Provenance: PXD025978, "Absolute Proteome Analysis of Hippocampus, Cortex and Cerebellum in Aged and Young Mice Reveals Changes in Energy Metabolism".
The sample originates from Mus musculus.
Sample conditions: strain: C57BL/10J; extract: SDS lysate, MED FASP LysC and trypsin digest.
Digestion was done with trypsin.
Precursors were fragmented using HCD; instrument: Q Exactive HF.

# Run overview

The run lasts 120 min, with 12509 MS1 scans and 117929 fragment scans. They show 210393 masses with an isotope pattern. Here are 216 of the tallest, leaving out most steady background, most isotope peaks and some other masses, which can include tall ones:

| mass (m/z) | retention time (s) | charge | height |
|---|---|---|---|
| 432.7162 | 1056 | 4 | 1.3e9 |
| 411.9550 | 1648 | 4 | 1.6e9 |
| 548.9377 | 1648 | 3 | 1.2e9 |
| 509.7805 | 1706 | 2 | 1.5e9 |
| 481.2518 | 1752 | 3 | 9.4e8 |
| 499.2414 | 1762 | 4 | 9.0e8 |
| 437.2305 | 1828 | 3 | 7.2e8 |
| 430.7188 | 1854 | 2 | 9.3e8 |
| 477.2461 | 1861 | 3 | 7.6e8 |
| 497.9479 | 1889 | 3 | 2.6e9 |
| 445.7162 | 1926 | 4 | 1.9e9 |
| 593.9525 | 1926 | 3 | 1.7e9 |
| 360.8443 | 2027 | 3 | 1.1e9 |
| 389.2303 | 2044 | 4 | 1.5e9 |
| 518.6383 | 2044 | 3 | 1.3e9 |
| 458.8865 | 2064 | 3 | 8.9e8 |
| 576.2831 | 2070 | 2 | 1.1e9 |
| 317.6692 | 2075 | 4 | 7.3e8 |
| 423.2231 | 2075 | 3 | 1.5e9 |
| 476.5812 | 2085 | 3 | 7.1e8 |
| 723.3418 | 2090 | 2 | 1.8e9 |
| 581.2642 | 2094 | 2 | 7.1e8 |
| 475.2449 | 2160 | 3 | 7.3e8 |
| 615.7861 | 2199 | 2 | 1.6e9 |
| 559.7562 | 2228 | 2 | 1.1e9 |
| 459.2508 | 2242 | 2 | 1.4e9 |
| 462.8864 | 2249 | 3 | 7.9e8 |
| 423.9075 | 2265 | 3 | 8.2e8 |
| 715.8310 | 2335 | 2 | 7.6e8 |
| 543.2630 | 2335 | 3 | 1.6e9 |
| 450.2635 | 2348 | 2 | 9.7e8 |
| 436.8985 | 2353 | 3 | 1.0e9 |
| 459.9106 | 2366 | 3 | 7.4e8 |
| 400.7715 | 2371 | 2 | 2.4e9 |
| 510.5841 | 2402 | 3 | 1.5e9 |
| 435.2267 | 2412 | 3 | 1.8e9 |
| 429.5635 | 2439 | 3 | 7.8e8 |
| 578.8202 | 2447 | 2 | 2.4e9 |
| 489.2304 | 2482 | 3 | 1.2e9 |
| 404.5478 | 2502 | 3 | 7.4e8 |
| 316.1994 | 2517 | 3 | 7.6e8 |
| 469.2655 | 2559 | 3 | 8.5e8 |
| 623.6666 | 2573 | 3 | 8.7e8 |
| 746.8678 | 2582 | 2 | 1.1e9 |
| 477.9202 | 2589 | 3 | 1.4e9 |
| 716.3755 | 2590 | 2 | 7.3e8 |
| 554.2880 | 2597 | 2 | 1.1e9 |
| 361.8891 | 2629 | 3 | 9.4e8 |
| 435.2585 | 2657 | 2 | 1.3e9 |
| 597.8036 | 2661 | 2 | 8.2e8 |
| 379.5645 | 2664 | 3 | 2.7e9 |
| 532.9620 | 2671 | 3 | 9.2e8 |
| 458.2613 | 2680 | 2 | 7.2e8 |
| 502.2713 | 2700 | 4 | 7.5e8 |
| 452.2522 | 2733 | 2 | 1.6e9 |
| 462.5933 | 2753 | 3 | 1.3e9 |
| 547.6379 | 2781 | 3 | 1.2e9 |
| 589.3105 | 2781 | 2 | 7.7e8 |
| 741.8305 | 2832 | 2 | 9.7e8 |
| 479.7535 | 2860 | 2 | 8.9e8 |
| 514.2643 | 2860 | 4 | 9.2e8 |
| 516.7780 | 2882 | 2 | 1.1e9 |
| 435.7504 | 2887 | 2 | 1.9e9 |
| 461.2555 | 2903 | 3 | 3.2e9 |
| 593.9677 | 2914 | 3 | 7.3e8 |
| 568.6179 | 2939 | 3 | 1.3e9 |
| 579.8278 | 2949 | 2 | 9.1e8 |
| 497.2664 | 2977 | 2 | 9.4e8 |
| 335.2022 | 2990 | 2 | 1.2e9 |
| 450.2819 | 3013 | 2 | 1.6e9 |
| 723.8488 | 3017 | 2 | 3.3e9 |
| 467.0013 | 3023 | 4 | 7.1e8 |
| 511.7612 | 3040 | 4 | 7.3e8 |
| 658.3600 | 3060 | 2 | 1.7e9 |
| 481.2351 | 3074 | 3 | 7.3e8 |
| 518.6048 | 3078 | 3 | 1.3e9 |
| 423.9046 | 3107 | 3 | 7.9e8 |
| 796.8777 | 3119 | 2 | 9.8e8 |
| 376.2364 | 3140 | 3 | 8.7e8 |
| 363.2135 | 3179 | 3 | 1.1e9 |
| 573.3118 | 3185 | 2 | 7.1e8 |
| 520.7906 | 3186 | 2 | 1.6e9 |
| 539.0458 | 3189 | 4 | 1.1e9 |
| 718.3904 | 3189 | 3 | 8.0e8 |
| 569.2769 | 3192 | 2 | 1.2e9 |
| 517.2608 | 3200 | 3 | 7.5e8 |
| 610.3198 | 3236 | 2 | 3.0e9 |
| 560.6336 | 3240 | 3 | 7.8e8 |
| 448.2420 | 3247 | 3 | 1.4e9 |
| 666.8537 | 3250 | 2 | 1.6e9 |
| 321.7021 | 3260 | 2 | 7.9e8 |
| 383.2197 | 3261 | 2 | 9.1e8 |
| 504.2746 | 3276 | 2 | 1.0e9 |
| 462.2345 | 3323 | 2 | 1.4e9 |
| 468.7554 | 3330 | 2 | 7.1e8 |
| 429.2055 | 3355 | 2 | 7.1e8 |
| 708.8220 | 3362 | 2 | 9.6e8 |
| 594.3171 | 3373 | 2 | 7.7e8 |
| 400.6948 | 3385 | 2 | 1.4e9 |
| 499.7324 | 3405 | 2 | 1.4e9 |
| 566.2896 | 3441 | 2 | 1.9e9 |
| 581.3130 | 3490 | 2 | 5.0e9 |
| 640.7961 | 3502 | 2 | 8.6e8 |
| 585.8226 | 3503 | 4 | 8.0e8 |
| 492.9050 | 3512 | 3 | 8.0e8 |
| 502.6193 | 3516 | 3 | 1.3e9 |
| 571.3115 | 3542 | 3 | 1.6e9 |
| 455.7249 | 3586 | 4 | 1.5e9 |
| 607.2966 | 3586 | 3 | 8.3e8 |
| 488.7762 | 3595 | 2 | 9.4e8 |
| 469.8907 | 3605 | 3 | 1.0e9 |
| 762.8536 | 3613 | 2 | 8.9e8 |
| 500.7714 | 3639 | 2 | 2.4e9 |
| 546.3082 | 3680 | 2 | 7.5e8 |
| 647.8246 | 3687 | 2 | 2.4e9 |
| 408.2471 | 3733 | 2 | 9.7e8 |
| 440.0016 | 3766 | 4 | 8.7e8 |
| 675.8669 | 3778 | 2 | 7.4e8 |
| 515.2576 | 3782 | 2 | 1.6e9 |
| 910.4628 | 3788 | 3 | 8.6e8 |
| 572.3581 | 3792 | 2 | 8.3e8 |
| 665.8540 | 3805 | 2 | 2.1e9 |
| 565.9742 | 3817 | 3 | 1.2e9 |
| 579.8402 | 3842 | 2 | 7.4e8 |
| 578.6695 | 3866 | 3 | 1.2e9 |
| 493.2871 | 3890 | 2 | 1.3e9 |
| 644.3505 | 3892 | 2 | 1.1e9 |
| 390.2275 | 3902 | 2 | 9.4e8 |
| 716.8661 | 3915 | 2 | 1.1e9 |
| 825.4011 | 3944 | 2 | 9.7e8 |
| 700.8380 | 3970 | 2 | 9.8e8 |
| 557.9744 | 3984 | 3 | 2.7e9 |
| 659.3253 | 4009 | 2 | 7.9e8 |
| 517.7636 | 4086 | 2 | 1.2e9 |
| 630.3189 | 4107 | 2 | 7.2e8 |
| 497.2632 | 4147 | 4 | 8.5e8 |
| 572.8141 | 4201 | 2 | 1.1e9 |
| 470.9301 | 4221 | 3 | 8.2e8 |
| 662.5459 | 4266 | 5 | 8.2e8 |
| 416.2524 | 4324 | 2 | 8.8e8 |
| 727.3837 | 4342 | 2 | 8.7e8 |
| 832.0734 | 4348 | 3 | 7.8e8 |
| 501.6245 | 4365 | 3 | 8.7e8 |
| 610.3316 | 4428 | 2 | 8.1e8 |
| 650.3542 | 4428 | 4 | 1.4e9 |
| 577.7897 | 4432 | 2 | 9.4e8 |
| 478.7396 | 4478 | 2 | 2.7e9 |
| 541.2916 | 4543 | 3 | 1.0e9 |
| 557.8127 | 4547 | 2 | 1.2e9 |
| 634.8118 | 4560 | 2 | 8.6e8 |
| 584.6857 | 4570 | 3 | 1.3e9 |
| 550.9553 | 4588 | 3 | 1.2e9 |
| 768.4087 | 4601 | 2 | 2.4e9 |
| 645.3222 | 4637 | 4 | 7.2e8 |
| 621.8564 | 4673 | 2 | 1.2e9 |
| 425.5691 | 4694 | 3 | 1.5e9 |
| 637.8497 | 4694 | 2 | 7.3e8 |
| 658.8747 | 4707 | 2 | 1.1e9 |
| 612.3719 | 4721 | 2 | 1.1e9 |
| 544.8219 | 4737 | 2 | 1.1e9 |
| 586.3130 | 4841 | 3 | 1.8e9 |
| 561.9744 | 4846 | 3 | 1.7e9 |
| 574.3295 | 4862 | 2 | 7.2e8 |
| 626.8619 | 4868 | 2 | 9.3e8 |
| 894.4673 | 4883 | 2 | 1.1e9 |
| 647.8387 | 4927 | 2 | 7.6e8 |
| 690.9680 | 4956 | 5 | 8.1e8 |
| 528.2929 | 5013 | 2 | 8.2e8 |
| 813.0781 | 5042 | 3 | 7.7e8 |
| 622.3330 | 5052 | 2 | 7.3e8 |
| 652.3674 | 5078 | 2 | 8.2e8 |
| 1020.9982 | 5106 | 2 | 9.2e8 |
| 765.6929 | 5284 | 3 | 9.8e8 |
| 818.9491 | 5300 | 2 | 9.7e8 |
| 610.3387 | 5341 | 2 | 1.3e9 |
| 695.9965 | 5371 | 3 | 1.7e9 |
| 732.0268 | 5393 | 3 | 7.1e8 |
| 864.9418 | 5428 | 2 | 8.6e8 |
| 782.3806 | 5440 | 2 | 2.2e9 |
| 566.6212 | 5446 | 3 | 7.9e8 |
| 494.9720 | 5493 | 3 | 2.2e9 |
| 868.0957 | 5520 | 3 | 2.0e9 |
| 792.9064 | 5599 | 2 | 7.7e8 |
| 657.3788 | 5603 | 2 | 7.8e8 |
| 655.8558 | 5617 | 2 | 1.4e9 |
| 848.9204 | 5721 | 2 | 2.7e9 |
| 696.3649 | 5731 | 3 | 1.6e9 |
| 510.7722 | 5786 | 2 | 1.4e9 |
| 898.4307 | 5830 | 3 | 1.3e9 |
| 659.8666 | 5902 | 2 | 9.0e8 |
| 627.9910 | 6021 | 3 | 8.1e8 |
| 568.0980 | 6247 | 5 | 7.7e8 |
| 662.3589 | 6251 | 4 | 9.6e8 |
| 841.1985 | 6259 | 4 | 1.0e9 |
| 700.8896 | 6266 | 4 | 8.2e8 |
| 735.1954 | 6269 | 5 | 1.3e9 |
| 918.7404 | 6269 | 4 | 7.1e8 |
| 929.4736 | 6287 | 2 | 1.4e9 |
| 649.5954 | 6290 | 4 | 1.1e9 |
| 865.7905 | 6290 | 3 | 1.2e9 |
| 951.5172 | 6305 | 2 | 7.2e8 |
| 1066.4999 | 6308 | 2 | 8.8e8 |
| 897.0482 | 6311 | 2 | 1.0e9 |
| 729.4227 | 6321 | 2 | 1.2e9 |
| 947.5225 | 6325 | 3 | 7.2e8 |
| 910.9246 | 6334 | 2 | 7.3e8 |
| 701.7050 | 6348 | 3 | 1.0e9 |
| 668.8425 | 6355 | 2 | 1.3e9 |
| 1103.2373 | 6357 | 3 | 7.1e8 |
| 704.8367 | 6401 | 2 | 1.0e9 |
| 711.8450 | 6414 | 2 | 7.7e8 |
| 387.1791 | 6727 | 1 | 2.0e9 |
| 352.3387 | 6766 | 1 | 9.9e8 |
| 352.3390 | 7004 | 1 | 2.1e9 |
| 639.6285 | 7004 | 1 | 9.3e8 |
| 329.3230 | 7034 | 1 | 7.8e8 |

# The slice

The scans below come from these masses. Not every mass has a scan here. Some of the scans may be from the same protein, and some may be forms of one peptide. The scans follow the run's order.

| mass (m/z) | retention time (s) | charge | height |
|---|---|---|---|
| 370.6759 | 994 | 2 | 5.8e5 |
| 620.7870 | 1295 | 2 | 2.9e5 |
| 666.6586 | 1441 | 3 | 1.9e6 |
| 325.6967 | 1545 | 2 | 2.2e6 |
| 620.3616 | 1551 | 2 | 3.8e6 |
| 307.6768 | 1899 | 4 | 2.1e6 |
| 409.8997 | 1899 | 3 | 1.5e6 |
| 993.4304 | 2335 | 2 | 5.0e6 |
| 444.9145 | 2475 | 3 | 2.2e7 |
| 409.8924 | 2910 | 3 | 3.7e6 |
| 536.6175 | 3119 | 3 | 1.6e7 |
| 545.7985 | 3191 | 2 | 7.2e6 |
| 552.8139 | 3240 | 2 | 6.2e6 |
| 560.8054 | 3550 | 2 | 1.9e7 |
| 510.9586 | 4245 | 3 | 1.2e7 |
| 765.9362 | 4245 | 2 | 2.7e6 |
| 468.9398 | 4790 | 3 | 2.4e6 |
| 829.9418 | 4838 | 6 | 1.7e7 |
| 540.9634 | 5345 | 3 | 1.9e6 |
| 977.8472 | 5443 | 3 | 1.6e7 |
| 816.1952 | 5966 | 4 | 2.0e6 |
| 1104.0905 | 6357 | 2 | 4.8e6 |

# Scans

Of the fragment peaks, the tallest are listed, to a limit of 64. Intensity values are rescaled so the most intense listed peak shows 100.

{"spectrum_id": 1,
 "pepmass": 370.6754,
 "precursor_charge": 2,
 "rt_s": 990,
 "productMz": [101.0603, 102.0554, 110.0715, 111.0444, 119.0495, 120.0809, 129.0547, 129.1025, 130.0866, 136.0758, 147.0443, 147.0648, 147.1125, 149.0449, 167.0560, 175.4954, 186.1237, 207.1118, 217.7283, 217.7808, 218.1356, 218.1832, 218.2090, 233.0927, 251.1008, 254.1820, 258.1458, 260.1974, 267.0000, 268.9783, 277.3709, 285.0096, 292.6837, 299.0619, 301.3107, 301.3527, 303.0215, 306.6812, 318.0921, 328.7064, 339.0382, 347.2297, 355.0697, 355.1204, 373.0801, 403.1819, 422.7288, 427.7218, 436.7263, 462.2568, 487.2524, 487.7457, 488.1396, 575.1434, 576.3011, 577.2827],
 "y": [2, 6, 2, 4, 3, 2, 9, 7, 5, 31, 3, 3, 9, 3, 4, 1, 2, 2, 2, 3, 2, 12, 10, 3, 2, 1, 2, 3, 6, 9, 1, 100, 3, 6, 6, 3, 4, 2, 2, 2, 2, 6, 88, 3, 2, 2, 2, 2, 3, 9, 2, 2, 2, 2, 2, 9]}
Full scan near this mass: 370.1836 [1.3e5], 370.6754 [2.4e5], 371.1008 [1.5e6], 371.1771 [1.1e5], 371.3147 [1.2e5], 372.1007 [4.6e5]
Proposed peptide: unknown

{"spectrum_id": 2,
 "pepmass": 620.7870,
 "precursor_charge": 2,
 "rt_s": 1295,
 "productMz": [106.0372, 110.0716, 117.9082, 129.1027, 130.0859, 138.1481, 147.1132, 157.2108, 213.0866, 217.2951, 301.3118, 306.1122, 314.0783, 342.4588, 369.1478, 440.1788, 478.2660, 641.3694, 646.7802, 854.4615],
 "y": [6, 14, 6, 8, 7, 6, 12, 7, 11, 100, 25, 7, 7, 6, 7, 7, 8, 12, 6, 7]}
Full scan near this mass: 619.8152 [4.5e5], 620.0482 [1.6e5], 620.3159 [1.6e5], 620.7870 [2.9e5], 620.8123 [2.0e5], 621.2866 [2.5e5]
Proposed peptide: not identified

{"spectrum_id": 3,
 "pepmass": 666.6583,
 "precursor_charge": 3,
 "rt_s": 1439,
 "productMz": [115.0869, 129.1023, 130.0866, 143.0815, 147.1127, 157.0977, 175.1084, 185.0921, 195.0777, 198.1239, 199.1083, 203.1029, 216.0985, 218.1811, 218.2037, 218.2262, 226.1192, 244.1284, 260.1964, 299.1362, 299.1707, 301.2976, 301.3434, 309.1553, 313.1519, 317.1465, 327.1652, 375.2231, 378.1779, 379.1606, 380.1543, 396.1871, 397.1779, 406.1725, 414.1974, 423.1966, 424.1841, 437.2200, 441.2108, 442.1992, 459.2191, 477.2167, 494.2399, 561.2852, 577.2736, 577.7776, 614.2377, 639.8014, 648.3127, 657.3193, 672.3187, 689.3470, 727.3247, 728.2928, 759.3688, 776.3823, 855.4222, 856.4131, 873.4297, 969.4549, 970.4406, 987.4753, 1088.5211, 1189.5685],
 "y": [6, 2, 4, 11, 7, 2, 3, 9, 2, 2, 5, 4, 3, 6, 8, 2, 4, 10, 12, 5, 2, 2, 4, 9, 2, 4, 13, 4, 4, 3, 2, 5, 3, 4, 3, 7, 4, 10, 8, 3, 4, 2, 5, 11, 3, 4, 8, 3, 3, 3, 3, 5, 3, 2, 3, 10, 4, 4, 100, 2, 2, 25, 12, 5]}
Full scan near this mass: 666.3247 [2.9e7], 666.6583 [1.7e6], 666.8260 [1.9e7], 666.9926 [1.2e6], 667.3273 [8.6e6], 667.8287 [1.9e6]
Proposed peptide: no peptide assigned

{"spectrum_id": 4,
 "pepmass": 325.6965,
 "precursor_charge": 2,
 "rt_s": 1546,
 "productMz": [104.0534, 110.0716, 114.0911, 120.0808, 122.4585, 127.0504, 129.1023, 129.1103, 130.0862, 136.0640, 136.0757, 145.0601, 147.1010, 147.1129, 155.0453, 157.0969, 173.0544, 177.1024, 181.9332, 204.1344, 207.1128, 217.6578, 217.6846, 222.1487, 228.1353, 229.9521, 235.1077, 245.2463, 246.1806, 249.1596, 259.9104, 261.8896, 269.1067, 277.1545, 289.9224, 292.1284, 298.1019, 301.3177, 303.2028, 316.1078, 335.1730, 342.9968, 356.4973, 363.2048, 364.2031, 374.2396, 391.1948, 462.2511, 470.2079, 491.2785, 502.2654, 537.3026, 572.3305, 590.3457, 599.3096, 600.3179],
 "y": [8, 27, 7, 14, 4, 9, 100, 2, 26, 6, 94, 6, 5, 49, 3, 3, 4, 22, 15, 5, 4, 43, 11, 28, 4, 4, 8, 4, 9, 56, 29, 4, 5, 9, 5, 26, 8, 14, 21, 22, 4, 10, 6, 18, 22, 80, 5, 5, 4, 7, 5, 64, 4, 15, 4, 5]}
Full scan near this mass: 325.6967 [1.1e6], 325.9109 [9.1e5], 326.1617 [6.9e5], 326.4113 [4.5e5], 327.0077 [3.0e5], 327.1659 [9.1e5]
Proposed peptide: unknown

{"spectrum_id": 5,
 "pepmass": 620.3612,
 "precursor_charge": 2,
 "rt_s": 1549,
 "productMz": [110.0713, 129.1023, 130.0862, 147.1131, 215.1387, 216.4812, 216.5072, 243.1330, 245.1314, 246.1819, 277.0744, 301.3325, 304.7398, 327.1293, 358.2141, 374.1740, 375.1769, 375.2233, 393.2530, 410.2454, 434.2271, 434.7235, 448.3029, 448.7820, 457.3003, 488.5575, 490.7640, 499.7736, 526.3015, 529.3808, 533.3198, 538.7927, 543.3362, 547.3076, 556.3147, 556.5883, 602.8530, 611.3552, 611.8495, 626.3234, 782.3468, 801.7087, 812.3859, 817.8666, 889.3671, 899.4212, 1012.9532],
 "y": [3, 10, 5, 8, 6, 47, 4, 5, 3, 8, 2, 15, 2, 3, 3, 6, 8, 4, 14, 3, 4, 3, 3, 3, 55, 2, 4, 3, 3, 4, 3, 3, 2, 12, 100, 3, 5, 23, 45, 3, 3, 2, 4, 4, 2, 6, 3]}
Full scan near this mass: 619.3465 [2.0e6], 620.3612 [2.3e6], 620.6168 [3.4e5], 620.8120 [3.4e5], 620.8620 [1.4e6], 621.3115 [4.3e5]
Proposed peptide: no reliable match

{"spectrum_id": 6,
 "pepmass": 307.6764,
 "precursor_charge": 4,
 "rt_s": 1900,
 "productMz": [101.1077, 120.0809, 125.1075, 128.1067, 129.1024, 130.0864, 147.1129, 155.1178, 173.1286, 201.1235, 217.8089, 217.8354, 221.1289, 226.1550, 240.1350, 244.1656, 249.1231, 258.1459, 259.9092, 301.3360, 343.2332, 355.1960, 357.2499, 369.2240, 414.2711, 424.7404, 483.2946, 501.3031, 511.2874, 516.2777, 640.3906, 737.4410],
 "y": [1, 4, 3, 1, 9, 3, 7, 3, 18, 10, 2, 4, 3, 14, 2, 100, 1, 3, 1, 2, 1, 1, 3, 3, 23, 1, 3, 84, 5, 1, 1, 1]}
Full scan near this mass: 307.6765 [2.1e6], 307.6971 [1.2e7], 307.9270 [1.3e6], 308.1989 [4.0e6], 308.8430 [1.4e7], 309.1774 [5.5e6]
Proposed peptide: LTFEPHRSIK, probability 0.85
From: HECT-type E3 ubiquitin transferase (Herc1, E9PZP8)
Fragment matches: 101.11 is immonium K | 120.08 is immonium F | 129.10 is y1-H2O | 130.09 is y1-NH3 | 147.11 is y1 | 369.22 is y6++ | 424.74 is y7-H2O++ | 640.39 is y5 | 737.44 is y6

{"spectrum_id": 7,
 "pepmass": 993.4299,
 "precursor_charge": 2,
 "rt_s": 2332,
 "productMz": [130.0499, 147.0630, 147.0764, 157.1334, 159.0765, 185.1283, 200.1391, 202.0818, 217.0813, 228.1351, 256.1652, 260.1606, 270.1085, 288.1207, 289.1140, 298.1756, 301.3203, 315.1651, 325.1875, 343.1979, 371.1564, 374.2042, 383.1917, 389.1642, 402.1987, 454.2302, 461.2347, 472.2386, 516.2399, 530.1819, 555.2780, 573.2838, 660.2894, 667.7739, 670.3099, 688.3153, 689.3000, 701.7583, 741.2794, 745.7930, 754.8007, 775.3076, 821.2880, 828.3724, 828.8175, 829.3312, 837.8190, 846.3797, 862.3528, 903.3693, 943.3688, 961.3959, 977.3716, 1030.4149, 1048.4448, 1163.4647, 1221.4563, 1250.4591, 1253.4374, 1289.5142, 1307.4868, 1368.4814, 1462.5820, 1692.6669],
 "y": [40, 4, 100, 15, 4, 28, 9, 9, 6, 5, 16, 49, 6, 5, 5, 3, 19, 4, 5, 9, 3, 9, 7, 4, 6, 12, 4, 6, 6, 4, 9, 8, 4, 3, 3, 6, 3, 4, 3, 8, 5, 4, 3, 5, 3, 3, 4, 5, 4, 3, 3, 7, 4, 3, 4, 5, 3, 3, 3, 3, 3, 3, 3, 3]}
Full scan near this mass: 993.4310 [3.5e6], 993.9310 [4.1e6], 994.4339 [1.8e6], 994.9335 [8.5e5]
Proposed peptide: unknown

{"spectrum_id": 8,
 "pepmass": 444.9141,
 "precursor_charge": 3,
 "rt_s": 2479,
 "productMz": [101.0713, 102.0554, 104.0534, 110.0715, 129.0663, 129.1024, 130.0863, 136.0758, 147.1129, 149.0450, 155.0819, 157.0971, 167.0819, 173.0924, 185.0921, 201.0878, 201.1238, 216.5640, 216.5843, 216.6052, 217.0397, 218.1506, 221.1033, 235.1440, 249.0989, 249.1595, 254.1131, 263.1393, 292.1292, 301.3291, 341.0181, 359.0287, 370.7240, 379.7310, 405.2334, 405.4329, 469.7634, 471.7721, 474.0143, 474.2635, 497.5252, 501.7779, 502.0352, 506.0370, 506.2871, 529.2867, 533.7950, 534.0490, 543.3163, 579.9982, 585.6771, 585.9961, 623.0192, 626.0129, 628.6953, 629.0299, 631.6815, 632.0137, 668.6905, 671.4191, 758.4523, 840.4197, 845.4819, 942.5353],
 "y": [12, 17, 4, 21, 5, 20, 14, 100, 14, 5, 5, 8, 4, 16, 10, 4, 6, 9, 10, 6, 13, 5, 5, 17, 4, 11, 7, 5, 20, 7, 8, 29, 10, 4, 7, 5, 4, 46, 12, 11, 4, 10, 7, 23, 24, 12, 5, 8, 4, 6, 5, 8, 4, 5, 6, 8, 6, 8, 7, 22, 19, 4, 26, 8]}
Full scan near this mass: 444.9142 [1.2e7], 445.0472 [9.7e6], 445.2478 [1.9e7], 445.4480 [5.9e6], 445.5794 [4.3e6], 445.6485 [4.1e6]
Proposed peptide: GAYVPSSPTRLGK, probability 0.99
From: WD repeat domain phosphoinositide-interacting protein 2 (Wipi2, Q80W47)
Fragment matches: 101.07 is a2 | 129.07 is b2 | 129.10 is y1-H2O | 130.09 is y1-NH3 | 136.08 is immonium Y | 147.11 is y1 | 292.13 is b3 | 370.72 is y7-H2O++ | 379.73 is y7++ | 471.77 is y9++ | 671.42 is y6 | 758.45 is y7 | 845.48 is y8 | 942.54 is y9

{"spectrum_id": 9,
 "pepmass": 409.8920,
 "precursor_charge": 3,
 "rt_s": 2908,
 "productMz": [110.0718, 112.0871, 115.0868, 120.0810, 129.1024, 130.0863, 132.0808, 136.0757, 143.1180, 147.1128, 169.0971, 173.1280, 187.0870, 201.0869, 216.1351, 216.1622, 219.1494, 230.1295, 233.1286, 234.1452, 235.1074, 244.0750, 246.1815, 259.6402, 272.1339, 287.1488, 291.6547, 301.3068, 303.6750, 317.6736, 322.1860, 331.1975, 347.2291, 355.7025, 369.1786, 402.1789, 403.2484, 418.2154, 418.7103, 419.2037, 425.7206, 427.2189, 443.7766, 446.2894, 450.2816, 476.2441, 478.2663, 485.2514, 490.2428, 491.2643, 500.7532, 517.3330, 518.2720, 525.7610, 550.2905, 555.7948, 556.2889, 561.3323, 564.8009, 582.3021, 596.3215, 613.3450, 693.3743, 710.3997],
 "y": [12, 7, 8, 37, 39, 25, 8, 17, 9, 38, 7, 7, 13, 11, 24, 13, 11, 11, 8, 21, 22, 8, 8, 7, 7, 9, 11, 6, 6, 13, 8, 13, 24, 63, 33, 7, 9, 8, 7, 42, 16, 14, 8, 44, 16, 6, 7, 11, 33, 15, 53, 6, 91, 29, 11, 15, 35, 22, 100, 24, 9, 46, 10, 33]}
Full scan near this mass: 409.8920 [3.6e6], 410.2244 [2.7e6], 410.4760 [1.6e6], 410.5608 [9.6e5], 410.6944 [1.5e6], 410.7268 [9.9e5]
Proposed peptide: KVSCMKSAVFK, probability 0.70
From: Zinc finger protein 804B (Zfp804b, A0A0G2JGH6), if the peptide is right
Fragment matches: 120.08 is immonium F | 129.10 is y1-H2O | 130.09 is y1-NH3 | 147.11 is y1 | 418.22 is b4 | 500.75 is y9++ | 550.29 is y10++

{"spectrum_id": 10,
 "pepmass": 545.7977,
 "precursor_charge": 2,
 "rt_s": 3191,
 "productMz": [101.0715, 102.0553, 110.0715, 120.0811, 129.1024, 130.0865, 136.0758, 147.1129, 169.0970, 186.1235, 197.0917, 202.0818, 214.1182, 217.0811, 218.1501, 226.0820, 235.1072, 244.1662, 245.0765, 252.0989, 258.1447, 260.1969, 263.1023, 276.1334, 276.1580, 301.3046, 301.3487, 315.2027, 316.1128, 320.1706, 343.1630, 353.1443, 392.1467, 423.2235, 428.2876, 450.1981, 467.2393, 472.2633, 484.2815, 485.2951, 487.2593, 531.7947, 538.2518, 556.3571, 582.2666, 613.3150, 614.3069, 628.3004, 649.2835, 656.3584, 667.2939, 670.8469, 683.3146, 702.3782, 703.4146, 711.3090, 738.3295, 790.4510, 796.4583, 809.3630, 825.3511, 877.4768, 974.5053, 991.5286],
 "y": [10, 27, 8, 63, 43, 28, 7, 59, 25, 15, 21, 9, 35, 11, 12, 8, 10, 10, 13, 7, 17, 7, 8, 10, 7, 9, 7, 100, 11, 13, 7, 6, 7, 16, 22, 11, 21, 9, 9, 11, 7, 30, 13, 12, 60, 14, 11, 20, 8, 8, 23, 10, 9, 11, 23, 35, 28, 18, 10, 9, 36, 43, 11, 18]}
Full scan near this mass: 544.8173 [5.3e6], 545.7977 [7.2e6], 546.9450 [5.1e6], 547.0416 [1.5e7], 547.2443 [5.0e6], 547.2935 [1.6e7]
Proposed peptide: VNSSFQLPAK, probability 0.99
From: Phosphatidylinositol 4,5-bisphosphate 5-phosphatase A (Inpp5j, P59644)
Fragment matches: 101.07 is immonium Q | 120.08 is immonium F | 129.10 is y1-H2O | 130.09 is y1-NH3 | 147.11 is y1 | 186.12 is a2 | 197.09 is b2-NH3 | 214.12 is b2 | 218.15 is y2 | 315.20 is y3 | 428.29 is y4 | 450.20 is SSFQ internal | 487.26 is y9-H2O++ | 703.41 is y6 | 790.45 is y7 | 877.48 is y8 | 991.53 is y9
Probable co-eluting peptide: RYFDENAAEDFEK/3 at m/z 545.24, with 276.16 is y2 | 320.17 is b2 | 423.22 is y3 | 467.24 is b3 | 538.25 is y4 | 582.27 is b4 | 667.29 is y5 | 711.31 is b5 | 738.33 is y6 | 809.36 is y7 | 825.35 is b6

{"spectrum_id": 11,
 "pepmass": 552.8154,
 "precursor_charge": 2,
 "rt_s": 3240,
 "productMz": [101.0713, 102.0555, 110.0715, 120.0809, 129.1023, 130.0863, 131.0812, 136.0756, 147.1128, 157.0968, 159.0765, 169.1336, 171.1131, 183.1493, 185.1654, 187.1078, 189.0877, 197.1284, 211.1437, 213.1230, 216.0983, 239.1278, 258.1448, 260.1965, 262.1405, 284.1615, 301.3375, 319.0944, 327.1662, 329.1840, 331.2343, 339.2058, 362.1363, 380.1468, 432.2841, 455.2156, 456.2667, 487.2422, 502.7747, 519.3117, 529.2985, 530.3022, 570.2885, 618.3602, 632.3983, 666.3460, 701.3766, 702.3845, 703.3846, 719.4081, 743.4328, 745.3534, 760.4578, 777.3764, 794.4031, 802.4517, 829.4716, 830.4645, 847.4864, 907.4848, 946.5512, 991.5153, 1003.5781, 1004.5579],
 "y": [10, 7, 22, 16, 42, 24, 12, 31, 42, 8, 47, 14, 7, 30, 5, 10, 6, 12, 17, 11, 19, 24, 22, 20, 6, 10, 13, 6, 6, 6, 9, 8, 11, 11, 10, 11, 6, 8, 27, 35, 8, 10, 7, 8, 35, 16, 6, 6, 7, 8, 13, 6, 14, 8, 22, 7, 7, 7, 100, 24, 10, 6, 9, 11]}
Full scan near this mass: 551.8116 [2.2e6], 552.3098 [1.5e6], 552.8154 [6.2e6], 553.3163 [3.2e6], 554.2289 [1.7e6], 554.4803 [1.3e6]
Proposed peptide: TGVSQLSTALK, probability 0.99
From: HECT-type E3 ubiquitin transferase (Herc1, E9PZP8)
Fragment matches: 101.07 is immonium Q | 129.10 is y1-H2O | 130.09 is y1-NH3 | 131.08 is a2 | 147.11 is y1 | 157.10 is GV internal | 159.08 is b2 | 187.11 is VS internal | 189.09 is ST internal | 216.10 is SQ internal | 258.14 is b3 | 260.20 is y2 | 327.17 is b4-H2O | 329.18 is SQL internal | 331.23 is y3 | 432.28 is y4 | 519.31 is y5 | 632.40 is y6 | 743.43 is y7-NH3 | 760.46 is y7 | 829.47 is y8-H2O | 830.46 is y8-NH3 | 847.49 is y8 | 946.55 is y9 | 1003.58 is y10

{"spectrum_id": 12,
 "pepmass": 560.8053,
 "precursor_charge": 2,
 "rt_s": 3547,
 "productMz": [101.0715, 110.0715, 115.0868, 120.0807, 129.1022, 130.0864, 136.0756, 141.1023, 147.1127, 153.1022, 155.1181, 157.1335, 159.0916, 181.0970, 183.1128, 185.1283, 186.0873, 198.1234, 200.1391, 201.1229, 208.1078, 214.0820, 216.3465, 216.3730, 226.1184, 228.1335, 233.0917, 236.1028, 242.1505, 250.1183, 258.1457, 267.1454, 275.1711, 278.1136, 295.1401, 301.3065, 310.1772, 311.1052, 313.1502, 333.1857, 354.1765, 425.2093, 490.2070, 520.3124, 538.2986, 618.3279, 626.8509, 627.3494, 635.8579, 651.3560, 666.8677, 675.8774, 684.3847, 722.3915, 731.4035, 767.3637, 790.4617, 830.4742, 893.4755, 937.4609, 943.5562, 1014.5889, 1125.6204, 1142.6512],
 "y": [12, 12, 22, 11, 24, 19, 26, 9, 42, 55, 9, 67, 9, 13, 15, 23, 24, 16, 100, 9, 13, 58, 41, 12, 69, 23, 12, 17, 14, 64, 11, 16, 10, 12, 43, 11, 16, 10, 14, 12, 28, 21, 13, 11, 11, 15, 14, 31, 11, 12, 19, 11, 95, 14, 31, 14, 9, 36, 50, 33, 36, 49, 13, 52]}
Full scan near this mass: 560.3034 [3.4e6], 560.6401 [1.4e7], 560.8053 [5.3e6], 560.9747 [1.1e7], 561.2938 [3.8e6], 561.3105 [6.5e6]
Proposed peptide: NICSLTTIQK, probability 0.65
From: WD repeat domain phosphoinositide-interacting protein 2 (Wipi2, Q80W47), if the peptide is right
Fragment matches: 101.07 is immonium Q | 129.10 is y1-H2O | 130.09 is y1-NH3 | 147.11 is y1 | 200.14 is a2 | 228.13 is b2 | 258.15 is y2-NH3 | 275.17 is y2 | 790.46 is y7 | 893.48 is y8

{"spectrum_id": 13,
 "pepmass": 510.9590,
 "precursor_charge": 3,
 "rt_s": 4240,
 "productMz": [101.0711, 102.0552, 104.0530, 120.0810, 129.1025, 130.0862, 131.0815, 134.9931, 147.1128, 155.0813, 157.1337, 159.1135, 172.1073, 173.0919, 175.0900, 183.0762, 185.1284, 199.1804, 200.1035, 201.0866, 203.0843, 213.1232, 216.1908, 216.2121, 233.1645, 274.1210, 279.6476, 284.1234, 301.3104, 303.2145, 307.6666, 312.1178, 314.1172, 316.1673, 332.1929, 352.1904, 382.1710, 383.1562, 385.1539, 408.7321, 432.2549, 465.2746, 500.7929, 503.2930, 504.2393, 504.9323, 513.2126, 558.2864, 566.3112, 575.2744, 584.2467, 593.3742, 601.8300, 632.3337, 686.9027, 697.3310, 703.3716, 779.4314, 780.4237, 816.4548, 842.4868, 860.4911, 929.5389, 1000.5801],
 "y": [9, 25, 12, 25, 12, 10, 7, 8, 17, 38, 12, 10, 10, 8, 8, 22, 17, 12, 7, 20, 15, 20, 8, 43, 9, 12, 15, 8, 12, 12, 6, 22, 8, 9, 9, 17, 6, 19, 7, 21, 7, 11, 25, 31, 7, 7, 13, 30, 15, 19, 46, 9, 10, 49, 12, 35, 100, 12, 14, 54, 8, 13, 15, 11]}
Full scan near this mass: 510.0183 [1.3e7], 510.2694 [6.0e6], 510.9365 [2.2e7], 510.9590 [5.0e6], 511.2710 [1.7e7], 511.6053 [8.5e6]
Proposed peptide: GTVIRVFSIPEGQK, probability 0.90
From: WD repeat domain phosphoinositide-interacting protein 2 (Wipi2, Q80W47)
Fragment matches: 101.07 is immonium Q | 102.06 is immonium E | 120.08 is immonium F | 129.10 is y1-H2O | 130.09 is y1-NH3 | 131.08 is a2 | 147.11 is y1 | 279.65 is y5++ | 332.19 is y3 | 558.29 is y5 | 686.90 is y12++ | 842.49 is b8-H2O | 860.49 is b8

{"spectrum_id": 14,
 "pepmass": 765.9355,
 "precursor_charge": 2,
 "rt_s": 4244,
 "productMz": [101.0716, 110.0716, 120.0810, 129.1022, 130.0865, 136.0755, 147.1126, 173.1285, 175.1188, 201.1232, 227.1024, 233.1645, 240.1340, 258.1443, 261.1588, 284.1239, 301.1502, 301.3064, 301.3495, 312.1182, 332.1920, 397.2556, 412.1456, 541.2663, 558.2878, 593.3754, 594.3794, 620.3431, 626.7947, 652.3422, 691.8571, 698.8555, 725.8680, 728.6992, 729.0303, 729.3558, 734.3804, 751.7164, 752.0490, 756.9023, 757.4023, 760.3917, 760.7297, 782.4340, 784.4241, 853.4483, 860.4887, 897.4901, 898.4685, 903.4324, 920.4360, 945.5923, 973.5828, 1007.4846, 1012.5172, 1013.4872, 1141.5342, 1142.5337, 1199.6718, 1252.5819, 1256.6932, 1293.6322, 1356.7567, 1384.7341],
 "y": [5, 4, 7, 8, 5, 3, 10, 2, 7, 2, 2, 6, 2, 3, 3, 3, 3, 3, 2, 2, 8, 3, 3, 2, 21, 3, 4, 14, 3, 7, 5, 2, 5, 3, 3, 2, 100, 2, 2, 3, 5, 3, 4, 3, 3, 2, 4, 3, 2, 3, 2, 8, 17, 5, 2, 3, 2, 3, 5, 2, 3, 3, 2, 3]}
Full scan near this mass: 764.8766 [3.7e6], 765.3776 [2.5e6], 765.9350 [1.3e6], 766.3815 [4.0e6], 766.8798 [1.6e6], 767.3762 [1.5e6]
Same neutral mass as scan 13, in a different charge state and at about the same time. The peaks in common include scan 13's b8, y1, y3 and y5.
Proposed peptide: GTVIRVFSIPEGQK, probability 0.90
From: WD repeat domain phosphoinositide-interacting protein 2 (Wipi2, Q80W47)
Fragment matches: 101.07 is immonium Q | 120.08 is immonium F | 129.10 is y1-H2O | 130.09 is y1-NH3 | 147.11 is y1 | 240.13 is b3-H2O | 258.14 is b3 | 284.12 is PEG internal | 332.19 is y3 | 541.27 is y5-NH3 | 558.29 is y5 | 620.34 is b12-NH3++ | 860.49 is b8 | 945.59 is a9 | 973.58 is b9 | 1199.67 is b11 | 1256.69 is b12

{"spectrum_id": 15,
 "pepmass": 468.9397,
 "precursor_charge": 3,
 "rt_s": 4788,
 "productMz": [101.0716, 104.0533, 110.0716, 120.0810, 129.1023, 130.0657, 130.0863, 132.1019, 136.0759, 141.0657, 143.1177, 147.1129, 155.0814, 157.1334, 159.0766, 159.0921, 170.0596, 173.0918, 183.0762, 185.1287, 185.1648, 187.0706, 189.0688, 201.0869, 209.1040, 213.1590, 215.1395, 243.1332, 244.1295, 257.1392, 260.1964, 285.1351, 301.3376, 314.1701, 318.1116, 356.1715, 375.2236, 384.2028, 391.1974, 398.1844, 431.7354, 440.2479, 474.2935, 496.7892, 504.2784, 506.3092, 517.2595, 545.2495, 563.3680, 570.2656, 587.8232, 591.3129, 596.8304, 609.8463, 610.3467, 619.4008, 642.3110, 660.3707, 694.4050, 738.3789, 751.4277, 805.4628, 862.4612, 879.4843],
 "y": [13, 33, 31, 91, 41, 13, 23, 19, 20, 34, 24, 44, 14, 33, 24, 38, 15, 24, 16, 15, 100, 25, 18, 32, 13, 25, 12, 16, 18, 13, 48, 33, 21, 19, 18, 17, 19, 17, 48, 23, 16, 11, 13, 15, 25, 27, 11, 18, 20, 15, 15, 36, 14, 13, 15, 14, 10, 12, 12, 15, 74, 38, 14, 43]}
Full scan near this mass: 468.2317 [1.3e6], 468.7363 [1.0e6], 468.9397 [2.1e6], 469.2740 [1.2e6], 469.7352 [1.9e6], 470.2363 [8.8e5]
Proposed peptide: VIEALQGMFIRK, probability 0.99
From: HECT-type E3 ubiquitin transferase (Herc1, E9PZP8)
Fragment matches: 101.07 is immonium Q | 104.05 is immonium M | 120.08 is immonium F | 129.10 is y1-H2O | 130.09 is y1-NH3 | 147.11 is y1 | 185.16 is a2 | 213.16 is b2 | 314.17 is IEA internal | 431.74 is y7-NH3++ | 440.25 is y7++ | 496.79 is y8++ | 563.37 is y4 | 587.82 is y10-H2O++ | 596.83 is y10++ | 694.41 is y5 | 751.43 is y6 | 862.46 is y7-NH3 | 879.48 is y7

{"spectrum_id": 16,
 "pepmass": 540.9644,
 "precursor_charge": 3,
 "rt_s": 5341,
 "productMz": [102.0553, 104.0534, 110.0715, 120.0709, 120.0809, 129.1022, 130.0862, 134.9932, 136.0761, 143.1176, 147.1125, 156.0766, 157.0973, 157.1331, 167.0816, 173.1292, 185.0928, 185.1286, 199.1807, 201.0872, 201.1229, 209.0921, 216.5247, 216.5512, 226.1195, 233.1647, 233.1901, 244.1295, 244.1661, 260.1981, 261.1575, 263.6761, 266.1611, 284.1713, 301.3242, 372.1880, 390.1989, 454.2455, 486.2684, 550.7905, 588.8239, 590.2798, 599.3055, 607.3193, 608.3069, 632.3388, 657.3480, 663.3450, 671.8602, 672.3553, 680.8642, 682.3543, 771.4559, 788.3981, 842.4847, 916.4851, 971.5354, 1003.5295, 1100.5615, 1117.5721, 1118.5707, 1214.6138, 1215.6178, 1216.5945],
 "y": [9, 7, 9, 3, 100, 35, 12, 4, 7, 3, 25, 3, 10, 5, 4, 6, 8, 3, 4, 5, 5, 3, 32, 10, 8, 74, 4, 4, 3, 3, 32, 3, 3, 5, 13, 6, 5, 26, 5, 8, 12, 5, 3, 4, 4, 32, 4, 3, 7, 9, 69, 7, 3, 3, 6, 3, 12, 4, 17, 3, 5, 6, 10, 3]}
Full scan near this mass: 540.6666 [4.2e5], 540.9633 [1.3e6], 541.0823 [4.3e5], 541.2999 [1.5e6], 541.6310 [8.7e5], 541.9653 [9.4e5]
Proposed peptide: FLPSFLRGIAEENK, probability 0.99
From: HECT-type E3 ubiquitin transferase (Herc1, E9PZP8)
Fragment matches: 102.06 is immonium E | 120.08 is immonium F | 129.10 is y1-H2O | 130.09 is y1-NH3 | 147.11 is y1 | 157.10 is PS-CO internal | 157.13 is IA-CO internal | 167.08 is PS-H2O internal | 185.09 is PS internal | 185.13 is IA internal | 201.09 is AE internal | 233.16 is a2 | 244.13 is y2-NH3 | 261.16 is b2 | 372.19 is y3-H2O | 390.20 is y3 | 454.25 is y12+++ | 588.82 is y10++ | 590.28 is y5 | 632.34 is y11++ | 671.86 is b12-H2O++ | 672.36 is b12-NH3++ | 680.86 is b12++ | 916.49 is y8

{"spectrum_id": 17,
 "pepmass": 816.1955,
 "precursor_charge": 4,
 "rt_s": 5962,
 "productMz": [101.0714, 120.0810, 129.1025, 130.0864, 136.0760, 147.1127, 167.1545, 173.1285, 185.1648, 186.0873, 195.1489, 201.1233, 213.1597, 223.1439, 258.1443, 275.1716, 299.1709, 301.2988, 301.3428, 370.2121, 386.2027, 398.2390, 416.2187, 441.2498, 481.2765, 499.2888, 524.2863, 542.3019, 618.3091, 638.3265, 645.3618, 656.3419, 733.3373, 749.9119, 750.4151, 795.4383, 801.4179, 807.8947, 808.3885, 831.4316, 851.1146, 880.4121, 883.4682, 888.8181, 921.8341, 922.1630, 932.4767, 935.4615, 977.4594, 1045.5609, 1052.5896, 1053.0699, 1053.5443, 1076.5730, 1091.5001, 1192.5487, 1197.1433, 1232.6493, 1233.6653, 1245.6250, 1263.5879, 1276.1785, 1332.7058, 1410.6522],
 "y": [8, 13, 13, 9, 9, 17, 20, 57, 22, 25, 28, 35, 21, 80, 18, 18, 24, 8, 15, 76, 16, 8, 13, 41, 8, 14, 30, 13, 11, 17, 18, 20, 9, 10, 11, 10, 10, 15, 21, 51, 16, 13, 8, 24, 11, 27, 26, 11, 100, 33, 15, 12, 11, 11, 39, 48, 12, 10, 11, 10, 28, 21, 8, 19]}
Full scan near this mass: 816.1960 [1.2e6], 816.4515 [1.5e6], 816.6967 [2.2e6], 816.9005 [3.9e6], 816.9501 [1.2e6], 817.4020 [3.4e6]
Proposed peptide: SLGQLVISASAMPRPSPAPLGSVLTPTSRDQK, probability 0.90
From: Phosphatidylinositol 4,5-bisphosphate 5-phosphatase A (Inpp5j, P59644)
Fragment matches: 101.07 is immonium Q | 129.10 is y1-H2O | 130.09 is y1-NH3 | 147.11 is y1 | 173.13 is a2 | 201.12 is b2 | 258.14 is b3 | 275.17 is y2 | 299.17 is LGQ internal | 386.20 is b4 | 398.24 is GQLV internal | 416.22 is y7++ | 481.28 is b5-H2O | 499.29 is b5 | 749.91 is y14++ | 750.42 is y14++ isotope | 831.43 is y7 | 851.11 is y25+++ | 888.82 is y26+++ | 921.83 is y27+++ | 922.16 is y27+++ isotope | 932.48 is y8 | 1045.56 is y9 | 1052.59 is y20++ | 1197.14 is y23++ | 1232.65 is y24++ | 1276.18 is y25++ | 1332.71 is y26++

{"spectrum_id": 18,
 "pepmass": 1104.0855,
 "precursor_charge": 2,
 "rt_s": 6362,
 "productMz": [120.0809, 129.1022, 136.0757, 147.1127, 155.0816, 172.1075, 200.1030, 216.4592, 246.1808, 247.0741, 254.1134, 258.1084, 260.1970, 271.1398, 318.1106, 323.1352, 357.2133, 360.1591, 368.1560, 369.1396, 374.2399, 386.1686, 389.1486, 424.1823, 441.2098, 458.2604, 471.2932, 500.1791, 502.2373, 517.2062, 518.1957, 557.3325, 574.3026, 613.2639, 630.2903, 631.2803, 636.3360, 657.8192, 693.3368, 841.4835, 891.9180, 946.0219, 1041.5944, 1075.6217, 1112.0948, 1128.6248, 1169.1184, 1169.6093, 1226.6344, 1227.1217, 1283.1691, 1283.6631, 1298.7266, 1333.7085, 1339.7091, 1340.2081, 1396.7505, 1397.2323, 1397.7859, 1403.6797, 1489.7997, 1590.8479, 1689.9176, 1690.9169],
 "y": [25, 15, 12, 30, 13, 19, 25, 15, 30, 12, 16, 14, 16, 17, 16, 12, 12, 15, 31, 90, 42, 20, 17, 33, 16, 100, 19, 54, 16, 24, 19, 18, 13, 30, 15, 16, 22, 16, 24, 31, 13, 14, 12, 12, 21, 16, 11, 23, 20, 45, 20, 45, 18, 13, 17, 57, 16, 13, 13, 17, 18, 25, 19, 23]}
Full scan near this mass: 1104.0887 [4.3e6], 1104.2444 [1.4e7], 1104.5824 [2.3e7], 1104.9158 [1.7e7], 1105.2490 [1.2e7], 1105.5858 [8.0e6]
Proposed peptide: (+42.01)-METLYRVPFLVLECPNLK, probability 0.90
From: Oligosaccharyltransferase complex subunit OSTC (Ostc, Q78XF5)
Fragment matches: 120.08 is immonium F | 129.10 is y1-H2O | 136.08 is immonium Y | 147.11 is y1 | 260.20 is y2 | 357.21 is y3-NH3 | 374.24 is y3 | 471.29 is y4 | 574.30 is y5
Probable co-eluting peptide: QAADMILLDDNFASIVTGVEEGRLIFDNLK/3 at m/z 1103.24, with 200.10 is b2 | 271.14 is b3 | 386.17 is b4 | 517.21 is b5 | 630.29 is b6 | 636.34 is y5 | 1075.62 is y9 | 1333.71 is y11 | 1489.80 is y13 | 1590.85 is y14 | 1689.92 is y15

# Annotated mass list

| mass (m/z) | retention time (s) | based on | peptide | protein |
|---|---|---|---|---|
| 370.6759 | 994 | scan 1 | unlabelled | - |
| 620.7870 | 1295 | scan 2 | unlabelled | - |
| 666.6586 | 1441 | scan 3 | unlabelled | - |
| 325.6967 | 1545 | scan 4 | unlabelled | - |
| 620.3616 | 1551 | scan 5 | unlabelled | - |
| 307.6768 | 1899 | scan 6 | LTFEPHRSIK | Herc1 |
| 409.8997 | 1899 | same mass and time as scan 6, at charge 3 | LTFEPHRSIK | Herc1 |
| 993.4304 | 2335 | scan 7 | unlabelled | - |
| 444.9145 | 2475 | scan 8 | GAYVPSSPTRLGK | Wipi2 |
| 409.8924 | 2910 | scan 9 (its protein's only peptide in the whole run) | KVSCMKSAVFK (uncertain) | Zfp804b, if the peptide is right (rests on one peptide) |
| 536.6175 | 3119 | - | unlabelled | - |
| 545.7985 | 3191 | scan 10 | VNSSFQLPAK | Inpp5j |
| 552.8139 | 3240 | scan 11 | TGVSQLSTALK | Herc1 |
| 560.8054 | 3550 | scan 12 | NICSLTTIQK (uncertain) | Wipi2, if the peptide is right |
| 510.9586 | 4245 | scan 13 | GTVIRVFSIPEGQK | Wipi2 |
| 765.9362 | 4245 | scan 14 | GTVIRVFSIPEGQK | Wipi2 |
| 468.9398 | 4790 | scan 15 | VIEALQGMFIRK | Herc1 |
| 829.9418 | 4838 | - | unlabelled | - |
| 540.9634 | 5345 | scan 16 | FLPSFLRGIAEENK | Herc1 |
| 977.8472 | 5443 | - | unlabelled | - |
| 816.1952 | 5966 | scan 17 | SLGQLVISASAMPRPSPAPLGSVLTPTSRDQK | Inpp5j |
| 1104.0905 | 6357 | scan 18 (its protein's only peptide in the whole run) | (+42.01)-METLYRVPFLVLECPNLK | Ostc (rests on one peptide) |

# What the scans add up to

- Scans 6, 11, 15 and 16: 4 peptides of HECT-type E3 ubiquitin transferase (Herc1, E9PZP8). These scans cover residues 449-458, 607-618, 1802-1812 and 3310-3323 of its 4859 residues.
- Scans 8, 13 and 14: 2 peptides of WD repeat domain phosphoinositide-interacting protein 2 (Wipi2, Q80W47). These scans cover residues 206-219 and 389-401 of its 445 residues. Scan 12 may belong here too.
- Scans 10 and 17: 2 peptides of Phosphatidylinositol 4,5-bisphosphate 5-phosphatase A (Inpp5j, P59644). These scans cover residues 37-46 and 137-168 of its 1003 residues.